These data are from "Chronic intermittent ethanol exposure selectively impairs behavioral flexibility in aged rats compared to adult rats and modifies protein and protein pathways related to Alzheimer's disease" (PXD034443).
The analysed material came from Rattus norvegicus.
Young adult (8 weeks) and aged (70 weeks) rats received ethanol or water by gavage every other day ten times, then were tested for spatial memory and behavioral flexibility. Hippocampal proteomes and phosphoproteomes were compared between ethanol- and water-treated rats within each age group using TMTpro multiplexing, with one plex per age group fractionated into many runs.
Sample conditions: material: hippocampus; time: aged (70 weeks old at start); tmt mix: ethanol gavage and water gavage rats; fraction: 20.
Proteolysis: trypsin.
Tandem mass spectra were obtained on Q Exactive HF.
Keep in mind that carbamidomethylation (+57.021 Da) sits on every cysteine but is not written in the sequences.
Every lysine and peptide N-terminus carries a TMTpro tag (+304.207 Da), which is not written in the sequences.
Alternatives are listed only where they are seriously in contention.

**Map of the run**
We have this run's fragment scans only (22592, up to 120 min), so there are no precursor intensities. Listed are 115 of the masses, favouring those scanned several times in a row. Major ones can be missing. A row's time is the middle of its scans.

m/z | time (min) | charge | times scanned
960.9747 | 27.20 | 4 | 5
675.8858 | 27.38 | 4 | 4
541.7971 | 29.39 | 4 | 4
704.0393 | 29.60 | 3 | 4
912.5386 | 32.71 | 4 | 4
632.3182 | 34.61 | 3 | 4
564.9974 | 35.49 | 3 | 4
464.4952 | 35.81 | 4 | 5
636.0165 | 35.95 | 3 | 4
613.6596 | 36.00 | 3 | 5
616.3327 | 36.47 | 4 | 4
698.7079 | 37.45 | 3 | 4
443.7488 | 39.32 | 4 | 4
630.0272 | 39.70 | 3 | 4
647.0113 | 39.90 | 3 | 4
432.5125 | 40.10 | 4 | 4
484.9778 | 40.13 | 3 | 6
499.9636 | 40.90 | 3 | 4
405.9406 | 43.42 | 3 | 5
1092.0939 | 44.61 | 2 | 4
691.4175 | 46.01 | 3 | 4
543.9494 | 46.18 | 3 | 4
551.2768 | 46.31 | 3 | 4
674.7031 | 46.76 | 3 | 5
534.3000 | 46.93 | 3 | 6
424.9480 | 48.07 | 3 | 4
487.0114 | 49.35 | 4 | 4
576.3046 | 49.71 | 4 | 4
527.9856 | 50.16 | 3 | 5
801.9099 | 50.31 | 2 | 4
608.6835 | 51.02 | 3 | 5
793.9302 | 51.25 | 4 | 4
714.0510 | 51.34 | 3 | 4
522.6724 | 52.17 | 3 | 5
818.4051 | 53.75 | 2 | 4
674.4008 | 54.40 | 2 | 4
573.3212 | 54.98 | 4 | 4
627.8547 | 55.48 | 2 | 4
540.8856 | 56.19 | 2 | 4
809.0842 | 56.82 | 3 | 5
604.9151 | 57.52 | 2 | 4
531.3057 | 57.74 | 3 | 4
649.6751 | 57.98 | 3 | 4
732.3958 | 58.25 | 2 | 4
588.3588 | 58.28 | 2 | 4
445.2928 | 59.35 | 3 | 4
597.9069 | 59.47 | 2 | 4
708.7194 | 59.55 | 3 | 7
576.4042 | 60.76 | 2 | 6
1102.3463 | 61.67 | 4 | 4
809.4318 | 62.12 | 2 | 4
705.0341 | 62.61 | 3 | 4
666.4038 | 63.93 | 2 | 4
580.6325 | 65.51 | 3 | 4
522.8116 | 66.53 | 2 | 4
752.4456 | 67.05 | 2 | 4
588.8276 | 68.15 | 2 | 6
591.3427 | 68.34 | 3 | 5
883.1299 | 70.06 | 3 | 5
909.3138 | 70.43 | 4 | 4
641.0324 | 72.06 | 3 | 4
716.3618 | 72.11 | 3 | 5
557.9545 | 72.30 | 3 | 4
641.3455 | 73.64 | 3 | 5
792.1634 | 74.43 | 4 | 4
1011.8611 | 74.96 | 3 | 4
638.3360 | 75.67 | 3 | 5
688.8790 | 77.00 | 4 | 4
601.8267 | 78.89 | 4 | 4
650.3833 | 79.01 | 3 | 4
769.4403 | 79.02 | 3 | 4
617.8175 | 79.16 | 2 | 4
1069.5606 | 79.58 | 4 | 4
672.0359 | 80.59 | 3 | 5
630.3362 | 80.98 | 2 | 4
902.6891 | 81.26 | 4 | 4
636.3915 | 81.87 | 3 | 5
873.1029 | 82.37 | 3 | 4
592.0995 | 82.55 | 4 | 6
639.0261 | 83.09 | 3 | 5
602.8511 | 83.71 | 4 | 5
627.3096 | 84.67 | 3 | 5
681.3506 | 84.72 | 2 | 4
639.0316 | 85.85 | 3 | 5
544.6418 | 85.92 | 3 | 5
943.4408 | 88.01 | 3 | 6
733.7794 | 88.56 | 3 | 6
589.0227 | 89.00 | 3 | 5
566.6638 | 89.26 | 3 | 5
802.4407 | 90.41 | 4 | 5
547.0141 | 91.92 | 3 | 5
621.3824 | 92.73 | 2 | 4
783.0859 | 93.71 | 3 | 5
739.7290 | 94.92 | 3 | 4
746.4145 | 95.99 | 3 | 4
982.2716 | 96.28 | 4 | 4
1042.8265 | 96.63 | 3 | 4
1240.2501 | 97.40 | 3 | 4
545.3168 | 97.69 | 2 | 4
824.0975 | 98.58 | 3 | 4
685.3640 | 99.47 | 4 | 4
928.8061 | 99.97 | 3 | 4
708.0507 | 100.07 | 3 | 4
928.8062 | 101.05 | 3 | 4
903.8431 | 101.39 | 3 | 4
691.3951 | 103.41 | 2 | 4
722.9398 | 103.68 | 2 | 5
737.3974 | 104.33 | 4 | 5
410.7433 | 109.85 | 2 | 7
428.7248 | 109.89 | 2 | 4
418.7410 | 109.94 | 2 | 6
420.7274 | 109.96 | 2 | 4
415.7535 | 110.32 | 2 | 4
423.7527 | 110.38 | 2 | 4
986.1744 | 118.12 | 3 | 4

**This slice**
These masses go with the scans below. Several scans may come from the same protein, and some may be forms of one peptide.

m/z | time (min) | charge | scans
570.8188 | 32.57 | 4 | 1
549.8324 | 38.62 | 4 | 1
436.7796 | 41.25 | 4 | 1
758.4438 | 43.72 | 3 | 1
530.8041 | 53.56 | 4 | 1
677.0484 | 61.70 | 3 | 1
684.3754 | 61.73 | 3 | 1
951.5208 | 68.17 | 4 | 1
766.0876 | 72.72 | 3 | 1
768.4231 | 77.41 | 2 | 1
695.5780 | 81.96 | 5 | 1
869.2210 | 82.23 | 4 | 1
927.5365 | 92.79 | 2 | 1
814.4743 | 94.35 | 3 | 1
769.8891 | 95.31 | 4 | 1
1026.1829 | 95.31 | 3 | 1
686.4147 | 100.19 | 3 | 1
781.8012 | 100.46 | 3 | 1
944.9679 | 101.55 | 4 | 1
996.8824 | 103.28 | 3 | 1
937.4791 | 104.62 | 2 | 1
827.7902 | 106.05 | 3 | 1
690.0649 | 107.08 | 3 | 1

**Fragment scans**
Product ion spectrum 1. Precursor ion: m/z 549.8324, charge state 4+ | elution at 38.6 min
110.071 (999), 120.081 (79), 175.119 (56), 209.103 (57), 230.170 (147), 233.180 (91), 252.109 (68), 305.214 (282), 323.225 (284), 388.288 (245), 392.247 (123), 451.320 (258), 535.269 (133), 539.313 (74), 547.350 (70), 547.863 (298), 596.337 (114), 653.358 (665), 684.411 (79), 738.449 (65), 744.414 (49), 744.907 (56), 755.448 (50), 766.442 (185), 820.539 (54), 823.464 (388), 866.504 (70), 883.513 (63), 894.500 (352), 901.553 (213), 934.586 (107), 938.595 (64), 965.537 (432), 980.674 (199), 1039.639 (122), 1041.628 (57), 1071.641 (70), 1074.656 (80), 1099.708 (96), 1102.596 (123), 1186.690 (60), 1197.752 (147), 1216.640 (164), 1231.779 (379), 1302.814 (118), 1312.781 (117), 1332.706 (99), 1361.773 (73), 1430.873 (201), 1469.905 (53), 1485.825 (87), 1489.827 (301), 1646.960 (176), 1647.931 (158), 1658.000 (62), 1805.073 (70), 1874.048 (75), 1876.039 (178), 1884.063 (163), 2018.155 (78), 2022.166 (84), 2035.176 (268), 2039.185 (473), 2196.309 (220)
ID: SFGGLGAAHNKPK 99%
Protein: Aspartic peptidase, retroviral-like 1 (Asprv1, A0ABK0L4Q6)
Identified fragments: 110.071 (imm(H)), 120.081 (imm(F)), 209.103 (internal-AH), 252.109 (internal-HN), 305.214 (intact tag), 392.247 (b1+), 451.320 (y1+), 539.313 (b2+), 547.350 (internal-NK), 547.863 (y4++), 596.337 (b3+), 653.358 (b4+), 684.411 (internal-HNK), 738.449 (a5+), 755.448 (internal-AHNK), 766.442 (b5+), 823.464 (b6+), 866.504 (a7+), 894.500 (b7+), 965.537 (b8+), 980.674 (y3+), 1102.596 (b9+), 1216.640 (b10+), 1231.779 (y5+), 1302.814 (y6+), 1430.873 (y8+), 1658.000 (y11+), 1805.073 (y12+), 2196.309 (parent+)

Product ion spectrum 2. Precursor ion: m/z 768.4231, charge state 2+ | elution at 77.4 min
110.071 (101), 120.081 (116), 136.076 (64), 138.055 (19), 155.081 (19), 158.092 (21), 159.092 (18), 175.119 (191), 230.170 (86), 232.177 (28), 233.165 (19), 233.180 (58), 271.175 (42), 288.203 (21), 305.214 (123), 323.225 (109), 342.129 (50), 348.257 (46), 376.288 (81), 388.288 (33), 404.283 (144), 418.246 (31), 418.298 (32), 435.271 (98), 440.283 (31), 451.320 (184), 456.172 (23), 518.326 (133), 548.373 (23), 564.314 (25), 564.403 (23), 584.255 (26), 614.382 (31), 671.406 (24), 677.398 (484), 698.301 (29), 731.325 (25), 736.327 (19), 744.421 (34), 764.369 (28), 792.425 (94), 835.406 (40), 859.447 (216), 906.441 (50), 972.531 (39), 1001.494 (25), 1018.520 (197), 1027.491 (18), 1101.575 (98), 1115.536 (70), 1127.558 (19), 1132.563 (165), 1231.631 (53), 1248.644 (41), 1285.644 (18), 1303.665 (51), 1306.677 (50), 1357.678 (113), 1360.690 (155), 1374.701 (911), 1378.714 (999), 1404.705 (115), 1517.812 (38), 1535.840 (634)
ID: VNPEDLEFIR 99%
Protein: TBC1 domain family member 25 (Tbc1d25, B1WBS1)
Identified fragments: 120.081 (imm(F)), 158.092 (y1-NH3+), 175.119 (y1+), 271.175 (y2-NH3+), 288.203 (y2+), 305.214 (intact tag), 342.129 (internal-PED), 376.288 (a1+), 404.283 (b1+), 418.246 (y3-NH3+), 435.271 (y3+), 456.172 (internal-NPED), 518.326 (b2+), 564.314 (y4+), 584.255 (internal-PEDLE), 677.398 (y5+), 731.325 (internal-PEDLEF), 744.421 (b4+), 792.425 (y6+), 859.447 (b5+), 972.531 (b6+), 1001.494 (y8-NH3+), 1018.520 (y8+), 1101.575 (b7+), 1115.536 (y9-NH3+), 1132.563 (y9+), 1248.644 (b8+), 1535.840 (parent+)

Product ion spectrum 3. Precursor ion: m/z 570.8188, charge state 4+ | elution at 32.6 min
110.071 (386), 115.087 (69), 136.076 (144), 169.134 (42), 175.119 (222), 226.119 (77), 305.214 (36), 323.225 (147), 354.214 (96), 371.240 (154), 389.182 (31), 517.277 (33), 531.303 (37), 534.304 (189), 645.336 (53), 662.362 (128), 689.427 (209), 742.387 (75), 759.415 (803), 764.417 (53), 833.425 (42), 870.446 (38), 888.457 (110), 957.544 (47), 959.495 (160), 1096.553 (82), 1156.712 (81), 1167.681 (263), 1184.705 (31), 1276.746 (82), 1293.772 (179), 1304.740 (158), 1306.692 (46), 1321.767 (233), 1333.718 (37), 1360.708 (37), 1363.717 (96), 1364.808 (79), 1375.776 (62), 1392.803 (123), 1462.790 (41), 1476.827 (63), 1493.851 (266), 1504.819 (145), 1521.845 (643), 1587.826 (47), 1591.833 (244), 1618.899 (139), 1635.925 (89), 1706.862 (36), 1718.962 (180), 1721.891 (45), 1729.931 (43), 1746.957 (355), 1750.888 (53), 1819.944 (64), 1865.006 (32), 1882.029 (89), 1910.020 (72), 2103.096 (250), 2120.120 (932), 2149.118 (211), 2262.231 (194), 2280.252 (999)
ID: RLDERPIHAEPQYPVR 99%
Protein: Cadherin-2 (Cdh2, Q9Z1Y3)
Identified fragments: 110.071 (imm(H)), 136.076 (imm(Y)), 175.119 (y1+), 226.119 (internal-PQ), 305.214 (intact tag), 354.214 (y3-NH3+), 371.240 (y3+), 389.182 (internal-PQY), 517.277 (y4-NH3+), 534.304 (y4+), 645.336 (y5-NH3+), 662.362 (y5+), 689.427 (b3+), 742.387 (y6-NH3+), 759.415 (y6+), 870.446 (y7-H2O+), 888.457 (y7+), 957.544 (b5-NH3+), 959.495 (y8+), 1096.553 (y9+), 1156.712 (a7+), 1167.681 (b7-NH3+), 1184.705 (b7+), 1293.772 (a8+), 1304.740 (b8-NH3+), 1306.692 (y11+), 1321.767 (b8+), 1364.808 (a9+), 1375.776 (b9-NH3+), 1392.803 (b9+), 1462.790 (y12+), 1493.851 (a10+), 1504.819 (b10-NH3+), 1521.845 (b10+), 1591.833 (y13+), 1618.899 (b11+), 1706.862 (y14+), 1718.962 (a12+), 1729.931 (b12-NH3+), 1746.957 (b12+), 1819.944 (y15+), 1882.029 (a13+), 1910.020 (b13+), 2280.252 (parent+)

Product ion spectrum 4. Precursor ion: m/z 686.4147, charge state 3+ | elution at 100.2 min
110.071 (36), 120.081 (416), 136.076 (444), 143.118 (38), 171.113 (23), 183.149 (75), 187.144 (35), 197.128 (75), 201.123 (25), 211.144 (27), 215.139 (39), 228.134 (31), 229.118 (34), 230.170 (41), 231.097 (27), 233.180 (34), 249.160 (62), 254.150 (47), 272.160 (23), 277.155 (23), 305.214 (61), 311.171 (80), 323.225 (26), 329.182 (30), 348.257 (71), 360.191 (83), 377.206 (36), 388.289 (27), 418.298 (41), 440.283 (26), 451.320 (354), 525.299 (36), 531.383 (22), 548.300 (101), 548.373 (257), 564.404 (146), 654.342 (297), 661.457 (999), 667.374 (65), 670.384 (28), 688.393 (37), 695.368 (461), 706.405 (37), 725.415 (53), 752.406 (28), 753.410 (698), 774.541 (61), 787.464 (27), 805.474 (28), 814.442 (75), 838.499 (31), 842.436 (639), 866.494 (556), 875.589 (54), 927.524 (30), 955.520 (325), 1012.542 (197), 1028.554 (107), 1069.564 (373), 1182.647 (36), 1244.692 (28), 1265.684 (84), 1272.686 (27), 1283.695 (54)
ID: ENFFLGGITLPLK 99%
Protein: Phosphatidylinositol 4-phosphate 3-kinase C2 domain-containing subunit alpha (Pik3c2a, D3ZTF6)
Identified fragments: 120.081 (imm(F)), 143.118 (internal-LG-CO), 171.113 (internal-LG), 183.149 (internal-LP-CO), 187.144 (internal-IT-CO), 197.128 (internal-IT-H2O), 211.144 (internal-LP), 215.139 (internal-IT), 228.134 (internal-LGG), 254.150 (internal-GIT-H2O), 272.160 (internal-GIT), 305.214 (intact tag), 329.182 (internal-GGIT), 451.320 (y1+), 548.300 (b2+), 564.404 (y2+), 661.457 (y3+), 667.374 (a3+), 695.368 (b3+), 774.541 (y4+), 814.442 (a4+), 842.436 (b4+), 875.589 (y5+), 927.524 (a5+), 955.520 (b5+), 1012.542 (b6+), 1069.564 (b7+), 1182.647 (b8+), 1265.684 (b9-H2O+), 1283.695 (b9+)

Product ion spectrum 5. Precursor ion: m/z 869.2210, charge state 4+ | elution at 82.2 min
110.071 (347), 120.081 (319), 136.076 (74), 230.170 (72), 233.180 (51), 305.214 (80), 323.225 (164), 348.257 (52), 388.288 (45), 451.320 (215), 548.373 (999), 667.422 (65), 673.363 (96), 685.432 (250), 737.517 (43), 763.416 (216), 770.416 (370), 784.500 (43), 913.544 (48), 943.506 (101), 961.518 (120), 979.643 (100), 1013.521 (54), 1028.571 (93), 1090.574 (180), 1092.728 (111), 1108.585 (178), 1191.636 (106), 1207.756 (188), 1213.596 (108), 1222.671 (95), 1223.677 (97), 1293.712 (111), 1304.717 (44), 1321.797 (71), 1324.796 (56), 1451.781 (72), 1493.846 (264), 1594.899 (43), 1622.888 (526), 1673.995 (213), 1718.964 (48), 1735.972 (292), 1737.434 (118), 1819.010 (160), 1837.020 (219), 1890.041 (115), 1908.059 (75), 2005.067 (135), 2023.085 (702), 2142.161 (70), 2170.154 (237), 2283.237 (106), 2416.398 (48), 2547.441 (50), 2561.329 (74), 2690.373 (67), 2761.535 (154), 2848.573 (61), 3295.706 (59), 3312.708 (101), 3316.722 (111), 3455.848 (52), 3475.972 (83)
ID: KIEIDNGDELTADFLYDEVHPK 99%
Protein: Twinfilin-1 (Twf1, Q5RJR2)
Identified fragments: 110.071 (imm(H)), 120.081 (imm(F)), 136.076 (imm(Y)), 305.214 (intact tag), 451.320 (y1+), 548.373 (y2+), 667.422 (y3-H2O+), 685.432 (y3+), 737.517 (b1+), 784.500 (y4+), 913.544 (y5+), 979.643 (b3+), 1028.571 (y6+), 1092.728 (b4+), 1191.636 (y7+), 1207.756 (b5+), 1304.717 (y8+), 1321.797 (b6+), 1451.781 (y9+), 1493.846 (b8+), 1594.899 (a9+), 1622.888 (b9+), 1735.972 (b10+), 1737.434 (parent++), 1819.010 (b11-H2O+), 1837.020 (b11+), 1890.041 (b12-H2O+), 1908.059 (b12+), 2005.067 (b13-H2O+), 2023.085 (b13+), 2142.161 (a14+), 2170.154 (b14+), 2283.237 (b15+), 2561.329 (b17+), 2690.373 (b18+)

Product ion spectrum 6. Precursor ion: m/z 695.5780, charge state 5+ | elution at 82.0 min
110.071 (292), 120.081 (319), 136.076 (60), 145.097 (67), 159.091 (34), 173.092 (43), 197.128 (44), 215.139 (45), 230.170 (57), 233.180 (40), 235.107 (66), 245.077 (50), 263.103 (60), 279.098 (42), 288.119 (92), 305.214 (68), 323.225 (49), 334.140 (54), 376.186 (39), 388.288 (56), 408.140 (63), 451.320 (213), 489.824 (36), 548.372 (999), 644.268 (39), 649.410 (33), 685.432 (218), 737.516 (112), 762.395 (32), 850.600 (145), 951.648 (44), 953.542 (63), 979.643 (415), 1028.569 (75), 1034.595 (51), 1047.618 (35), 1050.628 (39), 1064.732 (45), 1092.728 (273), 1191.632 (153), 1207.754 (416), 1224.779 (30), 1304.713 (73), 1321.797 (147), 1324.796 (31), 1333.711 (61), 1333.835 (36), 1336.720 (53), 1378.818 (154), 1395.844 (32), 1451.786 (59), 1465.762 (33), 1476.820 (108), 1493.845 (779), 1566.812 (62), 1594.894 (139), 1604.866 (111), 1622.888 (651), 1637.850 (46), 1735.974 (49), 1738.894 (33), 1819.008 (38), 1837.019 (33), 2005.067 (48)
The same neutral mass as scan 5, in a different charge state and at about the same time. Recurring here: scan 5's b11+, y1+, y2+, y3+, y6+, y7+, y8+ and y9+.
ID: KIEIDNGDELTADFLYDEVHPK 99%
Protein: Twinfilin-1 (Twf1, Q5RJR2)
Identified fragments: 110.071 (imm(H)), 120.081 (imm(F)), 136.076 (imm(Y)), 145.097 (internal-TA-CO), 173.092 (internal-TA), 197.128 (internal-LT-H2O), 215.139 (internal-LT), 235.107 (internal-DF-CO), 245.077 (internal-DE), 263.103 (internal-DF), 279.098 (internal-YD), 288.119 (internal-TAD), 305.214 (intact tag), 334.140 (internal-ADF), 376.186 (internal-DFL), 408.140 (internal-YDE), 451.320 (y1+), 548.372 (y2+), 685.432 (y3+), 737.516 (b1+), 850.600 (b2+), 951.648 (a3+), 979.643 (b3+), 1028.569 (y6+), 1064.732 (a4+), 1092.728 (b4+), 1191.632 (y7+), 1207.754 (b5+), 1304.713 (y8+), 1321.797 (b6+), 1378.818 (b7+), 1451.786 (y9+), 1476.820 (b8-NH3+), 1493.845 (b8+), 1566.812 (y10+), 1594.894 (a9+), 1604.866 (b9-H2O+), 1622.888 (b9+), 1637.850 (y11+), 1735.974 (b10+), 1738.894 (y12+), 1819.008 (b11-H2O+), 1837.019 (b11+), 2005.067 (b13-H2O+)

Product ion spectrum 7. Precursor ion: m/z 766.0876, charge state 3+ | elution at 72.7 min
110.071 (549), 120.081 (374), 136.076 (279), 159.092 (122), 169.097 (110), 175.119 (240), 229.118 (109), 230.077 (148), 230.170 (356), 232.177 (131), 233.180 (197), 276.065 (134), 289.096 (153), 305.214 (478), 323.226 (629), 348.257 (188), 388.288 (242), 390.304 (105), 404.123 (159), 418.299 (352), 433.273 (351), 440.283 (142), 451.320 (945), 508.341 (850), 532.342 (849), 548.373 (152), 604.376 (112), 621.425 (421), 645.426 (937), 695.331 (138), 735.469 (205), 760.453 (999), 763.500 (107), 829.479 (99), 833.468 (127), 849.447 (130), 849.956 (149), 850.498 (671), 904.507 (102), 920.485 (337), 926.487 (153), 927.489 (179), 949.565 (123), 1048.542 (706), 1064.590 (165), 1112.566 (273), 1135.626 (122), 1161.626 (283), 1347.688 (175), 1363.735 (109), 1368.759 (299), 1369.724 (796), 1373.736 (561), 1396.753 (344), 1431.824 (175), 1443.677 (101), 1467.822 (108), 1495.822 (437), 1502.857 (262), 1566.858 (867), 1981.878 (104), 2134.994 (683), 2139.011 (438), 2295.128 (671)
ID: QVIDCQLADVN[+0.9840]NLGK 95%
Protein: Cytosol aminopeptidase (Lap3, Q68FS4)
Identified fragments: 305.214 (intact tag), 404.123 (internal-DCQ), 433.273 (b1+), 451.320 (y1+), 508.341 (y2+), 532.342 (b2+), 621.425 (y3+), 645.426 (b3+), 735.469 (y4+), 760.453 (b4+), 833.468 (y5-NH3+), 850.498 (y5+), 920.485 (b5+), 949.565 (y6+), 1048.542 (b6+), 1064.590 (y7+), 1135.626 (y8+), 1161.626 (b7+), 1347.688 (b9+)

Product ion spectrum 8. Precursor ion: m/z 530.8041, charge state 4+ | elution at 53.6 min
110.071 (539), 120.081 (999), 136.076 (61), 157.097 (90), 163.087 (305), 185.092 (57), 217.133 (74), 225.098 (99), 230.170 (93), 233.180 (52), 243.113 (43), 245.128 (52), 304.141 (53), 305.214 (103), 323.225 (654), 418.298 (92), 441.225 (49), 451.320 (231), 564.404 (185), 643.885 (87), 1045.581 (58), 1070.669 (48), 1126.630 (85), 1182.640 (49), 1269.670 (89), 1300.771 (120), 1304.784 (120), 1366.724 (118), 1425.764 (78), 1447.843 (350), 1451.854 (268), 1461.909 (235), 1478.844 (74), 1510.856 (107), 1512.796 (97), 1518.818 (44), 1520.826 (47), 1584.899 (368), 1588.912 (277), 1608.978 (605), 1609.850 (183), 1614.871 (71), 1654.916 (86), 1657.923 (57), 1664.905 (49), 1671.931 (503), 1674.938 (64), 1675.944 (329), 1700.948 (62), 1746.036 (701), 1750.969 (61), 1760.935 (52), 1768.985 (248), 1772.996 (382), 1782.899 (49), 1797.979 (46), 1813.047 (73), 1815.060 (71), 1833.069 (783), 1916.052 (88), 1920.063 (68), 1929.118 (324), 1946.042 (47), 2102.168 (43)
ID: unidentified

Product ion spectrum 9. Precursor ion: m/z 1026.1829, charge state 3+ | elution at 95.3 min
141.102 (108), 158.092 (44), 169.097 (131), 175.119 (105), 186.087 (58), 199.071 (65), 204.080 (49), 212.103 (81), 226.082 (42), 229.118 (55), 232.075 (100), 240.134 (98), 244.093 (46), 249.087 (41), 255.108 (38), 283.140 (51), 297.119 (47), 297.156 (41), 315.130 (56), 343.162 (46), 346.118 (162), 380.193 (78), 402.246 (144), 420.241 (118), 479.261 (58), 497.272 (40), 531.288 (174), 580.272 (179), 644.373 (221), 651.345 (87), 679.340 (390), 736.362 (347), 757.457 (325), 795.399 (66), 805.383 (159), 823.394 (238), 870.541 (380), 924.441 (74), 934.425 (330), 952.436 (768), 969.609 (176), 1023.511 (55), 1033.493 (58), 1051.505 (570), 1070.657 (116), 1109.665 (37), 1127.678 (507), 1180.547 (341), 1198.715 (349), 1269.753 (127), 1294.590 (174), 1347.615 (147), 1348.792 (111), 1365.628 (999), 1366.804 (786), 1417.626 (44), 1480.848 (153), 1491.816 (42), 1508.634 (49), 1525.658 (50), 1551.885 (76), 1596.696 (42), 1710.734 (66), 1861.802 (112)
ID: DCVGSEVENACANPAAGTVILLENLR 99%
Protein: Phosphoglycerate kinase 1 (Pgk1, P16617)
Identified fragments: 141.102 (internal-PA-CO), 158.092 (y1-NH3+), 169.097 (internal-PA), 175.119 (y1+), 186.087 (internal-NA), 204.080 (internal-AC-CO), 212.103 (internal-NP), 226.082 (internal-EN-H2O), 229.118 (internal-EV), 232.075 (internal-AC), 240.134 (internal-PAA), 244.093 (internal-EN), 283.140 (internal-ANP), 297.119 (internal-ENA-H2O), 297.156 (internal-PAAG), 315.130 (internal-ENA), 343.162 (internal-VEN), 346.118 (internal-NAC), 402.246 (y3+), 420.241 (b1+), 497.272 (internal-PAAGTV), 531.288 (y4+), 580.272 (b2+), 644.373 (y5+), 651.345 (a3+), 679.340 (b3+), 736.362 (b4+), 757.457 (y6+), 795.399 (a5+), 805.383 (b5-H2O+), 823.394 (b5+), 870.541 (y7+), 924.441 (a6+), 934.425 (b6-H2O+), 952.436 (b6+), 969.609 (y8+), 1023.511 (a7+), 1033.493 (b7-H2O+), 1051.505 (b7+), 1070.657 (y9+), 1109.665 (y10-H2O+), 1127.678 (y10+), 1180.547 (b8+), 1198.715 (y11+), 1269.753 (y12+), 1294.590 (b9+), 1347.615 (b10-H2O+), 1348.792 (y13-H2O+), 1365.628 (b10+), 1366.804 (y13+), 1480.848 (y14+), 1508.634 (b11-NH3+), 1525.658 (b11+), 1551.885 (y15+), 1596.696 (b12+), 1710.734 (b13+), 1861.802 (b15-NH3+)

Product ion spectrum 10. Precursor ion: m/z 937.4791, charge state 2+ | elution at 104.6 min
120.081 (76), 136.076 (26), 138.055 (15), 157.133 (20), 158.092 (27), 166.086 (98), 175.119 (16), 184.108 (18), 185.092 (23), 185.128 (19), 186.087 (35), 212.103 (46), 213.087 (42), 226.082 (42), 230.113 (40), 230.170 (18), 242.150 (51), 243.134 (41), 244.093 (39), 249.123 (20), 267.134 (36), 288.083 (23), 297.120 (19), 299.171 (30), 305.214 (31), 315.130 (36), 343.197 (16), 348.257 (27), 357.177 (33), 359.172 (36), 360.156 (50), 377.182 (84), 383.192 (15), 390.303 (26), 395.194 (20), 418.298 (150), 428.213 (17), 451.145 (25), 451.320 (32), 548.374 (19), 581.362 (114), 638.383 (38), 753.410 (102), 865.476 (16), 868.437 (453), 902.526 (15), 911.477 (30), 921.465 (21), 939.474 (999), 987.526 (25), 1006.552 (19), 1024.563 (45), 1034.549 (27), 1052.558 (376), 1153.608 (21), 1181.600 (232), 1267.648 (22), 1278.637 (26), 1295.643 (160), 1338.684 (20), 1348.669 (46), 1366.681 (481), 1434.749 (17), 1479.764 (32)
ID: LYGDDALENALQTF 99%
Protein: Exportin 7 (Xpo7, F1LQM9)
Identified fragments: 120.081 (imm(F)), 136.076 (imm(Y)), 157.133 (internal-AL-CO), 158.092 (internal-NA-CO), 166.086 (y1+), 185.128 (internal-AL), 186.087 (internal-NA), 212.103 (internal-QT-H2O), 226.082 (internal-EN-H2O), 230.113 (internal-QT), 242.150 (internal-LQ), 243.134 (internal-LE), 244.093 (internal-EN), 249.123 (y2-H2O+), 267.134 (y2+), 288.083 (internal-GDD), 297.120 (internal-ENA-H2O), 299.171 (internal-NAL), 305.214 (intact tag), 315.130 (internal-ENA), 343.197 (internal-LQT), 357.177 (internal-LEN), 377.182 (y3-H2O+), 390.303 (a1+), 395.194 (y3+), 418.298 (b1+), 428.213 (internal-ALEN), 451.145 (internal-YGDD), 581.362 (b2+), 638.383 (b3+), 753.410 (b4+), 868.437 (b5+), 911.477 (a6+), 921.465 (b6-H2O+), 939.474 (b6+), 1024.563 (a7+), 1034.549 (b7-H2O+), 1052.558 (b7+), 1153.608 (a8+), 1181.600 (b8+), 1267.648 (a9+), 1295.643 (b9+), 1338.684 (a10+), 1348.669 (b10-H2O+), 1366.681 (b10+), 1479.764 (b11+)

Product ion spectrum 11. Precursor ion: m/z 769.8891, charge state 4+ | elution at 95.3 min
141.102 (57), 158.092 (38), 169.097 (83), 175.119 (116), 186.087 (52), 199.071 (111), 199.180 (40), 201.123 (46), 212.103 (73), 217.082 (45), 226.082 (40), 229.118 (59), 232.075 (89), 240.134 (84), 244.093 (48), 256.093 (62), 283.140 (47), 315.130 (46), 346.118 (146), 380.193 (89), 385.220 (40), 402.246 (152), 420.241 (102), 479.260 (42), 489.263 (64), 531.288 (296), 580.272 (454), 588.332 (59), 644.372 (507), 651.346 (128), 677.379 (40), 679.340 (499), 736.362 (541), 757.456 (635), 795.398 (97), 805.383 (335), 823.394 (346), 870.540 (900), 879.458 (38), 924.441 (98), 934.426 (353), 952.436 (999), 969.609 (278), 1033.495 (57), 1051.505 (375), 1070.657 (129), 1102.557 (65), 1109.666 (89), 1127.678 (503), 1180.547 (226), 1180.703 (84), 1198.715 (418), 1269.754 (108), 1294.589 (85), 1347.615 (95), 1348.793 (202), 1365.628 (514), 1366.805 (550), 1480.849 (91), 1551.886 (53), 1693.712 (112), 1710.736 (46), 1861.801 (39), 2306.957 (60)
Same neutral mass as scan 9, at another charge and at about the same time. The peaks in common include that scan's y8+, y9+, y10+, y11+, y12+, y13+, y14+ and y15+.
ID: DCVGSEVENACANPAAGTVILLENLR 99%
Protein: Phosphoglycerate kinase 1 (Pgk1, P16617)
Identified fragments: 141.102 (internal-PA-CO), 158.092 (y1-NH3+), 169.097 (internal-PA), 175.119 (y1+), 186.087 (internal-NA), 199.071 (internal-SE-H2O), 201.123 (internal-TV), 212.103 (internal-NP), 217.082 (internal-SE), 226.082 (internal-EN-H2O), 229.118 (internal-EV), 232.075 (internal-AC), 240.134 (internal-PAA), 244.093 (internal-EN), 283.140 (internal-ANP), 315.130 (internal-ENA), 346.118 (internal-NAC), 385.220 (y3-NH3+), 402.246 (y3+), 420.241 (b1+), 531.288 (y4+), 580.272 (b2+), 644.372 (y5+), 651.346 (a3+), 679.340 (b3+), 736.362 (b4+), 757.456 (y6+), 795.398 (a5+), 805.383 (b5-H2O+), 823.394 (b5+), 870.540 (y7+), 924.441 (a6+), 934.426 (b6-H2O+), 952.436 (b6+), 969.609 (y8+), 1033.495 (b7-H2O+), 1051.505 (b7+), 1070.657 (y9+), 1109.666 (y10-H2O+), 1127.678 (y10+), 1180.547 (b8+), 1180.703 (y11-H2O+), 1198.715 (y11+), 1269.754 (y12+), 1294.589 (b9+), 1347.615 (b10-H2O+), 1348.793 (y13-H2O+), 1365.628 (b10+), 1366.805 (y13+), 1480.849 (y14+), 1551.886 (y15+), 1693.712 (b13-NH3+), 1710.736 (b13+), 1861.801 (b15-NH3+)

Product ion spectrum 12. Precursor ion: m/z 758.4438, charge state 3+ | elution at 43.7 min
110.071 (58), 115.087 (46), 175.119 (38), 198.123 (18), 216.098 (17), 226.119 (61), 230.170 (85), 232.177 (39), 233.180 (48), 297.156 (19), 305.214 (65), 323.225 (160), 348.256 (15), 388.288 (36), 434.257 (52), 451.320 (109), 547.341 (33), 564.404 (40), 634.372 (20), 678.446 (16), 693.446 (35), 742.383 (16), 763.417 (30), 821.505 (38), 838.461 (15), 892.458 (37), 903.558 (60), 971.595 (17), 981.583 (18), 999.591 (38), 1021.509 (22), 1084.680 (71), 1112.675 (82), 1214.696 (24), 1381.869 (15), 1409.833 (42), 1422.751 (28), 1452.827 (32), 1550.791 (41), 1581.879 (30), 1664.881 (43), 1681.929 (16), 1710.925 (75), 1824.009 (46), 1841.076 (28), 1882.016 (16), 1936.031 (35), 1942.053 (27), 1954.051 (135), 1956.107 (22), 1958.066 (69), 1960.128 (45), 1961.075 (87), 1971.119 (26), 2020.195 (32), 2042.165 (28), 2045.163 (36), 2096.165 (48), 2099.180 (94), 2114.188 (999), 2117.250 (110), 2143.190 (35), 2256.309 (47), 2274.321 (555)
ID: ELSEEQKQEIK 90%
Protein: Centrin 3 (Cetn3, M0RCW6)
Identified fragments: 305.214 (intact tag), 434.257 (b1+), 451.320 (y1+), 547.341 (b2+), 564.404 (y2+), 634.372 (b3+), 693.446 (y3+), 763.417 (b4+), 821.505 (y4+), 892.458 (b5+), 1381.869 (y6+), 1452.827 (b7+)

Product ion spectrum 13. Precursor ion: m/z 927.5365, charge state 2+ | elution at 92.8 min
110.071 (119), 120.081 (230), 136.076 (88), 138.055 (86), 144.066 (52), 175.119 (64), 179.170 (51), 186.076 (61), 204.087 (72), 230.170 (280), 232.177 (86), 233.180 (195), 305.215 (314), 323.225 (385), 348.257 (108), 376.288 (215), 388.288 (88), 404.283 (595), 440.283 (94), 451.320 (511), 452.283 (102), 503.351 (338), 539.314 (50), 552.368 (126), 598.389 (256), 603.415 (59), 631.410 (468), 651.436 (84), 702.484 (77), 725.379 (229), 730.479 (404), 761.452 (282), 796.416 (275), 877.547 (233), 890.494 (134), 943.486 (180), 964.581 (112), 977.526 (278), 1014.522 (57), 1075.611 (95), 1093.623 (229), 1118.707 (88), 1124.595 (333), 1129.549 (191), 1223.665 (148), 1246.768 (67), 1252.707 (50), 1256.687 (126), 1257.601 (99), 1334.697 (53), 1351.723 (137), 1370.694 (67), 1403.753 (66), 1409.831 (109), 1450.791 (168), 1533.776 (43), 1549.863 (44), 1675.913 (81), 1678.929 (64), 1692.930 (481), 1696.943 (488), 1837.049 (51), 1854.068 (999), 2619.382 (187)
ID: VVQVFSEYFK 99%
Protein: AP-1 complex subunit mu-1 (Ap1m1, Q32Q06)
Identified fragments: 120.081 (imm(F)), 136.076 (imm(Y)), 305.215 (intact tag), 376.288 (a1+), 404.283 (b1+), 451.320 (y1+), 503.351 (b2+), 598.389 (y2+), 603.415 (a3+), 631.410 (b3+), 702.484 (a4+), 730.479 (b4+), 761.452 (y3+), 877.547 (b5+), 890.494 (y4+), 964.581 (b6+), 977.526 (y5+), 1075.611 (b7-H2O+), 1093.623 (b7+), 1124.595 (y6+), 1223.665 (y7+), 1256.687 (b8+), 1334.697 (y8-NH3+), 1351.723 (y8+), 1403.753 (b9+), 1450.791 (y9+), 1854.068 (parent+)

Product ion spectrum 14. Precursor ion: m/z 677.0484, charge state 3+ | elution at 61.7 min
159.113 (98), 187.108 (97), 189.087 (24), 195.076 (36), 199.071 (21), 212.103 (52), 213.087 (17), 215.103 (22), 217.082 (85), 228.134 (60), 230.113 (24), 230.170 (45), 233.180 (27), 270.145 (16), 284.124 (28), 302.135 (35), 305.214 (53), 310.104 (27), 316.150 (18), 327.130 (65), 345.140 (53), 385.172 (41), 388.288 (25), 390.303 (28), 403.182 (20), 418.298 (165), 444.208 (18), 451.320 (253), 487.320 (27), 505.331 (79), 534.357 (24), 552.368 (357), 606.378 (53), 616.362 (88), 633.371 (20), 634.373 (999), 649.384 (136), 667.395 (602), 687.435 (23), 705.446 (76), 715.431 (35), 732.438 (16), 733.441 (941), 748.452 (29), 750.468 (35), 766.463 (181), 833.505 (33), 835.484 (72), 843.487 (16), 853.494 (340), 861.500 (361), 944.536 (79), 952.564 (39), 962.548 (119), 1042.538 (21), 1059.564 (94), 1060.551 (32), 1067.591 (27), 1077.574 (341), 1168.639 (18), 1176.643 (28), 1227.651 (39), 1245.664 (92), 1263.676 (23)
ID: ISEVQTDVSVDTK 99%
Protein: Twinfilin-1 (Twf1, Q5RJR2)
Identified fragments: 159.113 (internal-VS-CO), 187.108 (internal-VS), 189.087 (internal-SE-CO), 199.071 (internal-SE-H2O), 212.103 (internal-QT-H2O), 215.103 (internal-DV), 217.082 (internal-SE), 228.134 (internal-VQ), 230.113 (internal-QT), 284.124 (internal-DVS-H2O), 302.135 (internal-DVS), 305.214 (intact tag), 316.150 (internal-SEV), 327.130 (internal-QTD-H2O), 345.140 (internal-QTD), 390.303 (a1+), 403.182 (internal-TDVS), 418.298 (b1+), 444.208 (internal-SEVQ), 451.320 (y1+), 487.320 (b2-H2O+), 505.331 (b2+), 534.357 (y2-H2O+), 552.368 (y2+), 606.378 (a3+), 616.362 (b3-H2O+), 634.373 (b3+), 649.384 (y3-H2O+), 667.395 (y3+), 705.446 (a4+), 715.431 (b4-H2O+), 733.441 (b4+), 748.452 (y4-H2O+), 766.463 (y4+), 833.505 (a5+), 835.484 (y5-H2O+), 843.487 (b5-H2O+), 853.494 (y5+), 861.500 (b5+), 944.536 (b6-H2O+), 952.564 (y6+), 962.548 (b6+), 1059.564 (b7-H2O+), 1060.551 (b7-NH3+), 1067.591 (y7+), 1077.574 (b7+), 1168.639 (y8+), 1176.643 (b8+), 1245.664 (b9-H2O+), 1263.676 (b9+)

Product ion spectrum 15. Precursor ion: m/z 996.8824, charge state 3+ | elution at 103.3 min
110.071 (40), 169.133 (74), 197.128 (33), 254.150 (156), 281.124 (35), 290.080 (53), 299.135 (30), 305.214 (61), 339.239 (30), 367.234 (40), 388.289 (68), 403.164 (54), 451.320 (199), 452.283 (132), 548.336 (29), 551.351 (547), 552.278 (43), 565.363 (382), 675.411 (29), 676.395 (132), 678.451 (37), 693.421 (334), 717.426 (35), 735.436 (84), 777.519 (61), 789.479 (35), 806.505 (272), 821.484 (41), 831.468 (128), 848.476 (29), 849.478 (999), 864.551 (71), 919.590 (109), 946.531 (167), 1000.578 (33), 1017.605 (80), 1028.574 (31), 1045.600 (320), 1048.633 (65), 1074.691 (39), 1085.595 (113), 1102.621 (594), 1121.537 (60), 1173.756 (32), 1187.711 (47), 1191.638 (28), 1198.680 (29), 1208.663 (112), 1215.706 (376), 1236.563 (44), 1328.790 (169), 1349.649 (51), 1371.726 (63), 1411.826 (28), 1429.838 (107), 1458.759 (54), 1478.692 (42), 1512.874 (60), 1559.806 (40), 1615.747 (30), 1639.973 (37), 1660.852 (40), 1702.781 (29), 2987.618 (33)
ID: FVPSNPVGILTTSYCELLQNK 99%
Protein: Protein phosphatase (Pptc7, A6J1A7)
Identified fragments: 169.133 (internal-VP-CO), 197.128 (internal-VP), 254.150 (internal-PVG), 281.124 (internal-PSN-H2O), 290.080 (internal-CE), 299.135 (internal-PSN), 305.214 (intact tag), 367.234 (internal-PVGI), 403.164 (internal-CEL), 451.320 (y1+), 452.283 (b1+), 548.336 (y2-NH3+), 551.351 (b2+), 552.278 (internal-PSNPVG), 565.363 (y2+), 675.411 (y3-H2O+), 676.395 (y3-NH3+), 693.421 (y3+), 717.426 (b4-H2O+), 735.436 (b4+), 789.479 (y4-NH3+), 806.505 (y4+), 821.484 (a5+), 831.468 (b5-H2O+), 849.478 (b5+), 919.590 (y5+), 946.531 (b6+), 1017.605 (a7+), 1028.574 (b7-NH3+), 1045.600 (b7+), 1048.633 (y6+), 1085.595 (b8-NH3+), 1102.621 (b8+), 1187.711 (a9+), 1191.638 (y7-NH3+), 1198.680 (b9-NH3+), 1208.663 (y7+), 1215.706 (b9+), 1328.790 (b10+), 1371.726 (y8+), 1411.826 (b11-H2O+), 1429.838 (b11+), 1458.759 (y9+), 1512.874 (b12-H2O+), 1559.806 (y10+), 1660.852 (y11+)

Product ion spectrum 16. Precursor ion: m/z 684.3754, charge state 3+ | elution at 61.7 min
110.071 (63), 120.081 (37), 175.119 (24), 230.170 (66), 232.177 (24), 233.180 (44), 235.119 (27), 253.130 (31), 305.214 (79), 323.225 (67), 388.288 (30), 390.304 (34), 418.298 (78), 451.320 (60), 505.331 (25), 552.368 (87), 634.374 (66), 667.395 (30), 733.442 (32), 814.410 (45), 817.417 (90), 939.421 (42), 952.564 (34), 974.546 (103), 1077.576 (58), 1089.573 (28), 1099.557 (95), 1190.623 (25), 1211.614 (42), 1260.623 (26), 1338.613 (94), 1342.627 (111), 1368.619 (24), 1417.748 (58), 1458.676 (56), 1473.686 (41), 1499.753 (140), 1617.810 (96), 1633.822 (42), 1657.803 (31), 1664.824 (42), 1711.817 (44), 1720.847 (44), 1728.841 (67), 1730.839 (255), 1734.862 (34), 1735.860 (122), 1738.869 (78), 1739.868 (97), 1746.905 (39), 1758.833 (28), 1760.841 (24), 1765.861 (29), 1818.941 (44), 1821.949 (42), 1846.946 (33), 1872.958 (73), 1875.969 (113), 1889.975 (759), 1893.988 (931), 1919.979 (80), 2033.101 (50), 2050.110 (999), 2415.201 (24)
ID: ISEVQTDVSVDTK, carrying a sodium ion in place of a proton (+21.982 Da) at an undetermined site 40%
Protein: Twinfilin-1 (Twf1, Q5RJR2), if the peptide is right
Identified fragments: 305.214 (intact tag), 390.304 (a1+), 418.298 (b1+), 451.320 (y1+), 505.331 (b2+), 552.368 (y2+), 634.374 (b3+), 667.395 (y3+), 733.442 (b4+), 817.417 (y12++), 952.564 (y6+), 1089.573 (y7+), 1099.557 (b7+), 1190.623 (y8+), 1417.748 (y10+), 1499.753 (b11+), 1633.822 (y12+)

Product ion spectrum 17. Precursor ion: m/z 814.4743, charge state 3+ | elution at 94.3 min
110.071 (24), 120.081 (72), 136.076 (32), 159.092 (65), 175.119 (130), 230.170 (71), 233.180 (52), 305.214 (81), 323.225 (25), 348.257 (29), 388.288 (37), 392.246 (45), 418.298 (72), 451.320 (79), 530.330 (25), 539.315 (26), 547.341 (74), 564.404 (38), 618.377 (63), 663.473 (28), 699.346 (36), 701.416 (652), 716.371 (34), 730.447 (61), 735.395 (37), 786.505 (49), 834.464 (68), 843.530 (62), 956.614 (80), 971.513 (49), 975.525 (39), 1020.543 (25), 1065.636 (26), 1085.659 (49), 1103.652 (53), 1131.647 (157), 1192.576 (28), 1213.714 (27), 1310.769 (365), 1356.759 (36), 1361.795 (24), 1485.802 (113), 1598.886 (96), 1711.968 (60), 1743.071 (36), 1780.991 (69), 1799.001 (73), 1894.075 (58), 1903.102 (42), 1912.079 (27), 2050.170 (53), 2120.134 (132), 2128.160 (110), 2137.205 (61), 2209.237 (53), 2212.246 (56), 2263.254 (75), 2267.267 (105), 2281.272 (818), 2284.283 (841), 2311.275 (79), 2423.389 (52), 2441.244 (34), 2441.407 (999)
ID: SFCKPQELLSLLIER 99%
Protein: SOS Ras/Rho guanine nucleotide exchange factor 2 (Sos2, A0ABK0M1M3)
Identified fragments: 120.081 (imm(F)), 175.119 (y1+), 305.214 (intact tag), 392.246 (b1+), 530.330 (y4+), 539.315 (b2+), 699.346 (b3+), 730.447 (y6+), 843.530 (y7+), 956.614 (y8+), 1085.659 (y9+), 1103.652 (a4+), 1131.647 (b4+), 1213.714 (y10+), 1310.769 (y11+), 1356.759 (b6+), 1485.802 (b7+), 1598.886 (b8+), 1711.968 (b9+), 1743.071 (y12+), 1780.991 (b10-H2O+), 1799.001 (b10+), 1894.075 (b11-H2O+), 1903.102 (y13+), 1912.079 (b11+), 2050.170 (y14+), 2441.407 (parent+)

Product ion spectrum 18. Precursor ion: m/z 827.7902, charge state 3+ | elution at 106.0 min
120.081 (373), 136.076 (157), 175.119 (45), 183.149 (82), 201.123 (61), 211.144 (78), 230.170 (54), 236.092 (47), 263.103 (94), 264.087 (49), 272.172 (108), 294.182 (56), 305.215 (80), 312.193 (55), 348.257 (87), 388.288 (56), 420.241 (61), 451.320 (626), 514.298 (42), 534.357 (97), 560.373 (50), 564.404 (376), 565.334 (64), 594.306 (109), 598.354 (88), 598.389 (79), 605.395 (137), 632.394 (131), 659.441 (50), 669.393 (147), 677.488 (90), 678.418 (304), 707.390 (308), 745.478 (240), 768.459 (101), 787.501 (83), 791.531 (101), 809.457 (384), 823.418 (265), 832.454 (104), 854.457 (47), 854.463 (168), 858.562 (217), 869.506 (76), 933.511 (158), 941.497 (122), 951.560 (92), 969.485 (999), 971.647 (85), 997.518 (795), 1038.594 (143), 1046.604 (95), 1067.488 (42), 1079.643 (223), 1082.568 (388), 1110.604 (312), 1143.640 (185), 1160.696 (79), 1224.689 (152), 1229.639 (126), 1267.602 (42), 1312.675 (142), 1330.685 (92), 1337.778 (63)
ID: DSSLFDIFTLSCNLLK 99%
Protein: Exportin 7 (Xpo7, F1LQM9)
Identified fragments: 120.081 (imm(F)), 305.215 (intact tag), 420.241 (b1+), 451.320 (y1+), 564.404 (y2+), 594.306 (b3+), 677.488 (y3+), 707.390 (b4+), 791.531 (y4+), 854.457 (b5+), 951.560 (y5+), 969.485 (b6+), 1038.594 (y6+), 1082.568 (b7+), 1229.639 (b8+), 1312.675 (b9-H2O+), 1330.685 (b9+)

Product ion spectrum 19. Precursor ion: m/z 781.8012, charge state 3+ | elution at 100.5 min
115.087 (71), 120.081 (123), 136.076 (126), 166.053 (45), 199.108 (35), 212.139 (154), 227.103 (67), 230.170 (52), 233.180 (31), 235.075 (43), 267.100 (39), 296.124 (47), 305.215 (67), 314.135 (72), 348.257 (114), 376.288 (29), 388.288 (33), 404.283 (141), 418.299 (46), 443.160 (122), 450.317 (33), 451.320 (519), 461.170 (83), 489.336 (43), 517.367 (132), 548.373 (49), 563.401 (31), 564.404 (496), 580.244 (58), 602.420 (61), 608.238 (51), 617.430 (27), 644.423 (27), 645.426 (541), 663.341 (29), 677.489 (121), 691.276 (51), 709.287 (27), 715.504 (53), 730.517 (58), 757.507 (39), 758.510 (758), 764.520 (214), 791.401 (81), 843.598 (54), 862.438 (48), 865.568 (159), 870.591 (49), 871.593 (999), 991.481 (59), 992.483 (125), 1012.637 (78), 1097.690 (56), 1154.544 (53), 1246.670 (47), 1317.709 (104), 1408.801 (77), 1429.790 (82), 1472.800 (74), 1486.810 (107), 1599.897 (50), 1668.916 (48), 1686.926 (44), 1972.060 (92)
ID: VLQIIPESM[+15.9949]FTSLLK 99%
Protein: WASH complex subunit 5 (rCG_59552, A6HRM1)
Identified fragments: 120.081 (imm(F)), 199.108 (internal-PE-CO), 227.103 (internal-PE), 235.075 (internal-SM[+15.9949]), 296.124 (internal-PES-H2O), 305.215 (intact tag), 314.135 (internal-PES), 376.288 (a1+), 404.283 (b1+), 451.320 (y1+), 461.170 (internal-PESM[+15.9949]), 517.367 (b2+), 564.404 (y2+), 608.238 (internal-PESM[+15.9949]F), 617.430 (a3+), 645.426 (b3+), 677.489 (y3+), 709.287 (internal-PESM[+15.9949]FT), 730.517 (a4+), 758.510 (b4+), 764.520 (y4+), 843.598 (a5+), 865.568 (y5+), 871.593 (b5+), 1012.637 (y6+), 1097.690 (b7+), 1408.801 (y10-CH4SO+), 1472.800 (y10+)

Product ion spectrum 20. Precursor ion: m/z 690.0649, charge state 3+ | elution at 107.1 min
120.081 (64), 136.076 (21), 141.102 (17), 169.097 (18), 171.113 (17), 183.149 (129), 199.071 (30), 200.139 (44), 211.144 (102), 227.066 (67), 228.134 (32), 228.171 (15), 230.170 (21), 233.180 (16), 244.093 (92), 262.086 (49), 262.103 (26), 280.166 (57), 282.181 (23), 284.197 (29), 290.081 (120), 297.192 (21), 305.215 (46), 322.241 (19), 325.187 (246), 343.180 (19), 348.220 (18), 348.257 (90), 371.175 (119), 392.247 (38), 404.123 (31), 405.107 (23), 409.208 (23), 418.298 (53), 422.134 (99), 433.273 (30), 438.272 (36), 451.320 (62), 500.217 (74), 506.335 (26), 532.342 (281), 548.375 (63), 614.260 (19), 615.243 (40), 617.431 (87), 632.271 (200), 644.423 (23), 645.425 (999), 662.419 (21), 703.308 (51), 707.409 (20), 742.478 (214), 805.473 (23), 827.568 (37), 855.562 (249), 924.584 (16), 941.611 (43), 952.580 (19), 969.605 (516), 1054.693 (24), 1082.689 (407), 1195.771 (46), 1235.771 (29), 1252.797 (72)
ID: LNLPINIIGLAPLCEN 99%
Protein: Cytosol aminopeptidase (Lap3, Q68FS4)
Identified fragments: 141.102 (internal-AP-CO), 169.097 (internal-AP), 171.113 (internal-IG), 183.149 (internal-LP-CO), 200.139 (internal-NL-CO), 211.144 (internal-LP), 228.134 (internal-NL), 244.093 (y2-H2O+), 262.086 (internal-CE-CO), 262.103 (y2+), 282.181 (internal-LAP), 284.197 (internal-IIG), 290.081 (internal-CE), 305.215 (intact tag), 325.187 (internal-NLP), 371.175 (internal-PLC), 404.123 (y3-H2O+), 405.107 (y3-NH3+), 418.298 (b1+), 422.134 (y3+), 438.272 (internal-NLPI), 500.217 (internal-PLCE), 532.342 (b2+), 614.260 (y5-H2O+), 615.243 (y5-NH3+), 617.431 (a3+), 632.271 (y5+), 645.425 (b3+), 703.308 (y6+), 742.478 (b4+), 827.568 (a5+), 855.562 (b5+), 941.611 (a6+), 952.580 (b6-NH3+), 969.605 (b6+), 1054.693 (a7+), 1082.689 (b7+), 1195.771 (b8+), 1235.771 (b9-NH3+), 1252.797 (b9+)

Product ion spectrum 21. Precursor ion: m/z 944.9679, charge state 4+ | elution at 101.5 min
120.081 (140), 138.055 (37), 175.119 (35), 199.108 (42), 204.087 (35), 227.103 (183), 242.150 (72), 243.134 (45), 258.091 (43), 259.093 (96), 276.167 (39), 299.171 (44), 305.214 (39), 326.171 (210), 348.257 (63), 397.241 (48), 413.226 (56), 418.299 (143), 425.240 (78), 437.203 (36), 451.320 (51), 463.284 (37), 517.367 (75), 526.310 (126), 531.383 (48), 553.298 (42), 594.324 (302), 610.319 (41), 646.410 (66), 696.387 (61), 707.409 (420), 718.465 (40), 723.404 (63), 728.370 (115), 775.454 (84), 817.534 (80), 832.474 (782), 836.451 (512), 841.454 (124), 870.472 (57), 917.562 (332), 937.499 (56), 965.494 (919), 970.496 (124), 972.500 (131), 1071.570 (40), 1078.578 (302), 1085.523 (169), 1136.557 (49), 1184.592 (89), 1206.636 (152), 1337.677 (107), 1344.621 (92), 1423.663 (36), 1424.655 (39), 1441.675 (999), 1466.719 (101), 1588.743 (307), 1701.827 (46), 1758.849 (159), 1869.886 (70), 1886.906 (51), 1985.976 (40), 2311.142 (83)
ID: TGMLEELQMEPEVVQGLFPCVDELSDIHTR 99%
Protein: Rho guanine nucleotide exchange factor 2 (Arhgef2, Q5FVC2)
Identified fragments: 120.081 (imm(F)), 175.119 (y1+), 199.108 (internal-EP-CO), 227.103 (internal-EP), 242.150 (internal-LQ), 243.134 (internal-LE), 258.091 (internal-PC), 259.093 (internal-EE), 276.167 (y2+), 299.171 (internal-QGL), 305.214 (intact tag), 326.171 (internal-PEV), 413.226 (y3+), 425.240 (internal-PEVV), 463.284 (b2+), 526.310 (y4+), 553.298 (internal-PEVVQ), 594.324 (b3+), 610.319 (internal-PEVVQG), 707.409 (b4+), 728.370 (y6+), 836.451 (b5+), 841.454 (y7+), 937.499 (a6+), 965.494 (b6+), 970.496 (y8+), 1078.578 (b7+), 1085.523 (y9+), 1184.592 (y10+), 1206.636 (b8+), 1337.677 (b9+), 1344.621 (y11+), 1423.663 (y12-H2O+), 1424.655 (y12-NH3+), 1441.675 (y12+), 1466.719 (b10+), 1588.743 (y13+), 1701.827 (y14+), 1758.849 (y15+), 1869.886 (y16-NH3+), 1886.906 (y16+), 1985.976 (y17+), 2311.142 (y20+)

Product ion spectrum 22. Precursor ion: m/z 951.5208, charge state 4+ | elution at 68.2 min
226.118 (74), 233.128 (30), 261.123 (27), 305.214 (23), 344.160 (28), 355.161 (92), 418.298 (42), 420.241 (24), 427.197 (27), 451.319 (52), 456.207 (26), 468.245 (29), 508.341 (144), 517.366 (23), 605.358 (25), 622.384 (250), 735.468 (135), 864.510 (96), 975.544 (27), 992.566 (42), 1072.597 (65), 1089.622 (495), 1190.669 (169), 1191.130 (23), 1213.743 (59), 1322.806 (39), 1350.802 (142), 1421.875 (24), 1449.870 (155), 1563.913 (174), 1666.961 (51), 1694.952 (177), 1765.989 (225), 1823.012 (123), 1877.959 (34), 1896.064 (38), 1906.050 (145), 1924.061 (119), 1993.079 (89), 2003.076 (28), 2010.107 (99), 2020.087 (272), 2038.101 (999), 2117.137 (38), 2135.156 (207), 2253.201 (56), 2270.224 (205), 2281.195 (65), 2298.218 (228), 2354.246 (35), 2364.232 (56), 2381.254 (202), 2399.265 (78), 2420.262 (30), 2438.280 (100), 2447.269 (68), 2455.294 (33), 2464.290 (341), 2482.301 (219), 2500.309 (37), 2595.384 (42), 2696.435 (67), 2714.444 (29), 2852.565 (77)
ID: unassigned

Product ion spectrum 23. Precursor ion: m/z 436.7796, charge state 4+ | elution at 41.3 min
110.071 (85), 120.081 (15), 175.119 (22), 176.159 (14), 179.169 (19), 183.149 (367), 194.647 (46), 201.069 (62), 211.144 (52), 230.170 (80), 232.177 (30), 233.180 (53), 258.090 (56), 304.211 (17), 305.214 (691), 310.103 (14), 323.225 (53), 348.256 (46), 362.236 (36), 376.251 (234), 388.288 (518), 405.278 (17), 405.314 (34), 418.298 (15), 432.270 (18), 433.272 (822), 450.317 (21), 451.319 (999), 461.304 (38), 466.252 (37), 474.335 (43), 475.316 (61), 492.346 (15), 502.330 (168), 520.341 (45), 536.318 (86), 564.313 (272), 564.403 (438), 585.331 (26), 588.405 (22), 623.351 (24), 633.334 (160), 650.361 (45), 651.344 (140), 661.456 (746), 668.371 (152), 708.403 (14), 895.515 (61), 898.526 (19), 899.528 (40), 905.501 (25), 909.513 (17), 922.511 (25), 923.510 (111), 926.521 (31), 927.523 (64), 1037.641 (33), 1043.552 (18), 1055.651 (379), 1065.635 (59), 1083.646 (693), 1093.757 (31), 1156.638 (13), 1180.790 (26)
ID: AGMSKPIK 99%
Protein: Actin related protein 10 (Actr10, A0A8I6A8R4)
Identified fragments: 183.149 (internal-PI-CO), 211.144 (internal-PI), 305.214 (intact tag), 348.256 (a1+), 376.251 (b1+), 405.278 (a2+), 433.272 (b2+), 451.319 (y1+), 492.346 (internal-SK-CO), 502.330 (internal-SK-H2O), 520.341 (internal-SK), 536.318 (a3+), 564.313 (b3+), 564.403 (y2+), 623.351 (a4+), 633.334 (b4-H2O+), 651.344 (b4+), 661.456 (y3+), 708.403 (internal-GMSK), 1055.651 (a5+), 1065.635 (b5-H2O+), 1083.646 (b5+), 1093.757 (y4+), 1180.790 (y5+)

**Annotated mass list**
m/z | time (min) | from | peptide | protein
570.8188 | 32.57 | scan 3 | RLDERPIHAEPQYPVR | Cdh2
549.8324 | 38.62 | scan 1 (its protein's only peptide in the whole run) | SFGGLGAAHNKPK | Asprv1 (rests on one peptide)
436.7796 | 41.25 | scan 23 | AGMSKPIK | Actr10
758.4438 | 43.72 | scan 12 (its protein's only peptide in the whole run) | ELSEEQKQEIK | Cetn3 (rests on one peptide)
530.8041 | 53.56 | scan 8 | no label | -
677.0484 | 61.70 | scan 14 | ISEVQTDVSVDTK | Twf1
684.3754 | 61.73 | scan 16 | ISEVQTDVSVDTK + a sodium ion in place of a proton (+21.982 Da) (site open) (only a guess) | Twf1, if the peptide is right
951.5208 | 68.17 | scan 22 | no label | -
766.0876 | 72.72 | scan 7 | QVIDCQLADVN[+0.9840]NLGK | Lap3
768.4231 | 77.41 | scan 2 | VNPEDLEFIR | Tbc1d25
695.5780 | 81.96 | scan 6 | KIEIDNGDELTADFLYDEVHPK | Twf1
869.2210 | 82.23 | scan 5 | KIEIDNGDELTADFLYDEVHPK | Twf1
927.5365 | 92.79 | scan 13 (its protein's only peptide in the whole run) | VVQVFSEYFK | Ap1m1 (rests on one peptide)
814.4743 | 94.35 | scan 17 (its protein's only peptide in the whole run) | SFCKPQELLSLLIER | Sos2 (rests on one peptide)
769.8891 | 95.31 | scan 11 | DCVGSEVENACANPAAGTVILLENLR | Pgk1
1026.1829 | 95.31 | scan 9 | DCVGSEVENACANPAAGTVILLENLR | Pgk1
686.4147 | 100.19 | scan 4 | ENFFLGGITLPLK | Pik3c2a
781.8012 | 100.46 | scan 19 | VLQIIPESM[+15.9949]FTSLLK | WASH complex subunit 5 (A6HRM1)
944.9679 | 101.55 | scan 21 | TGMLEELQMEPEVVQGLFPCVDELSDIHTR | Arhgef2
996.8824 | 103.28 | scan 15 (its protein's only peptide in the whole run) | FVPSNPVGILTTSYCELLQNK | Pptc7 (rests on one peptide)
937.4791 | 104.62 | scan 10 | LYGDDALENALQTF | Xpo7
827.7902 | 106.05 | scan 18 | DSSLFDIFTLSCNLLK | Xpo7
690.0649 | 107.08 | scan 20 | LNLPINIIGLAPLCEN | Lap3

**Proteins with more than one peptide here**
- Scans 5, 6 and 14: 2 peptides of Twinfilin-1 (Twf1, Q5RJR2). These scans cover residues 159-171 and 294-315 of its 350 residues. Scan 16 may belong here too.
- Scans 7 and 20: 2 peptides of Cytosol aminopeptidase (Lap3, Q68FS4). These scans cover residues 322-337 and 441-455 of its 519 residues.
- Scans 10 and 18: 2 peptides of Exportin 7 (Xpo7, F1LQM9). These scans cover residues 184-199 and 856-869 of its 1088 residues.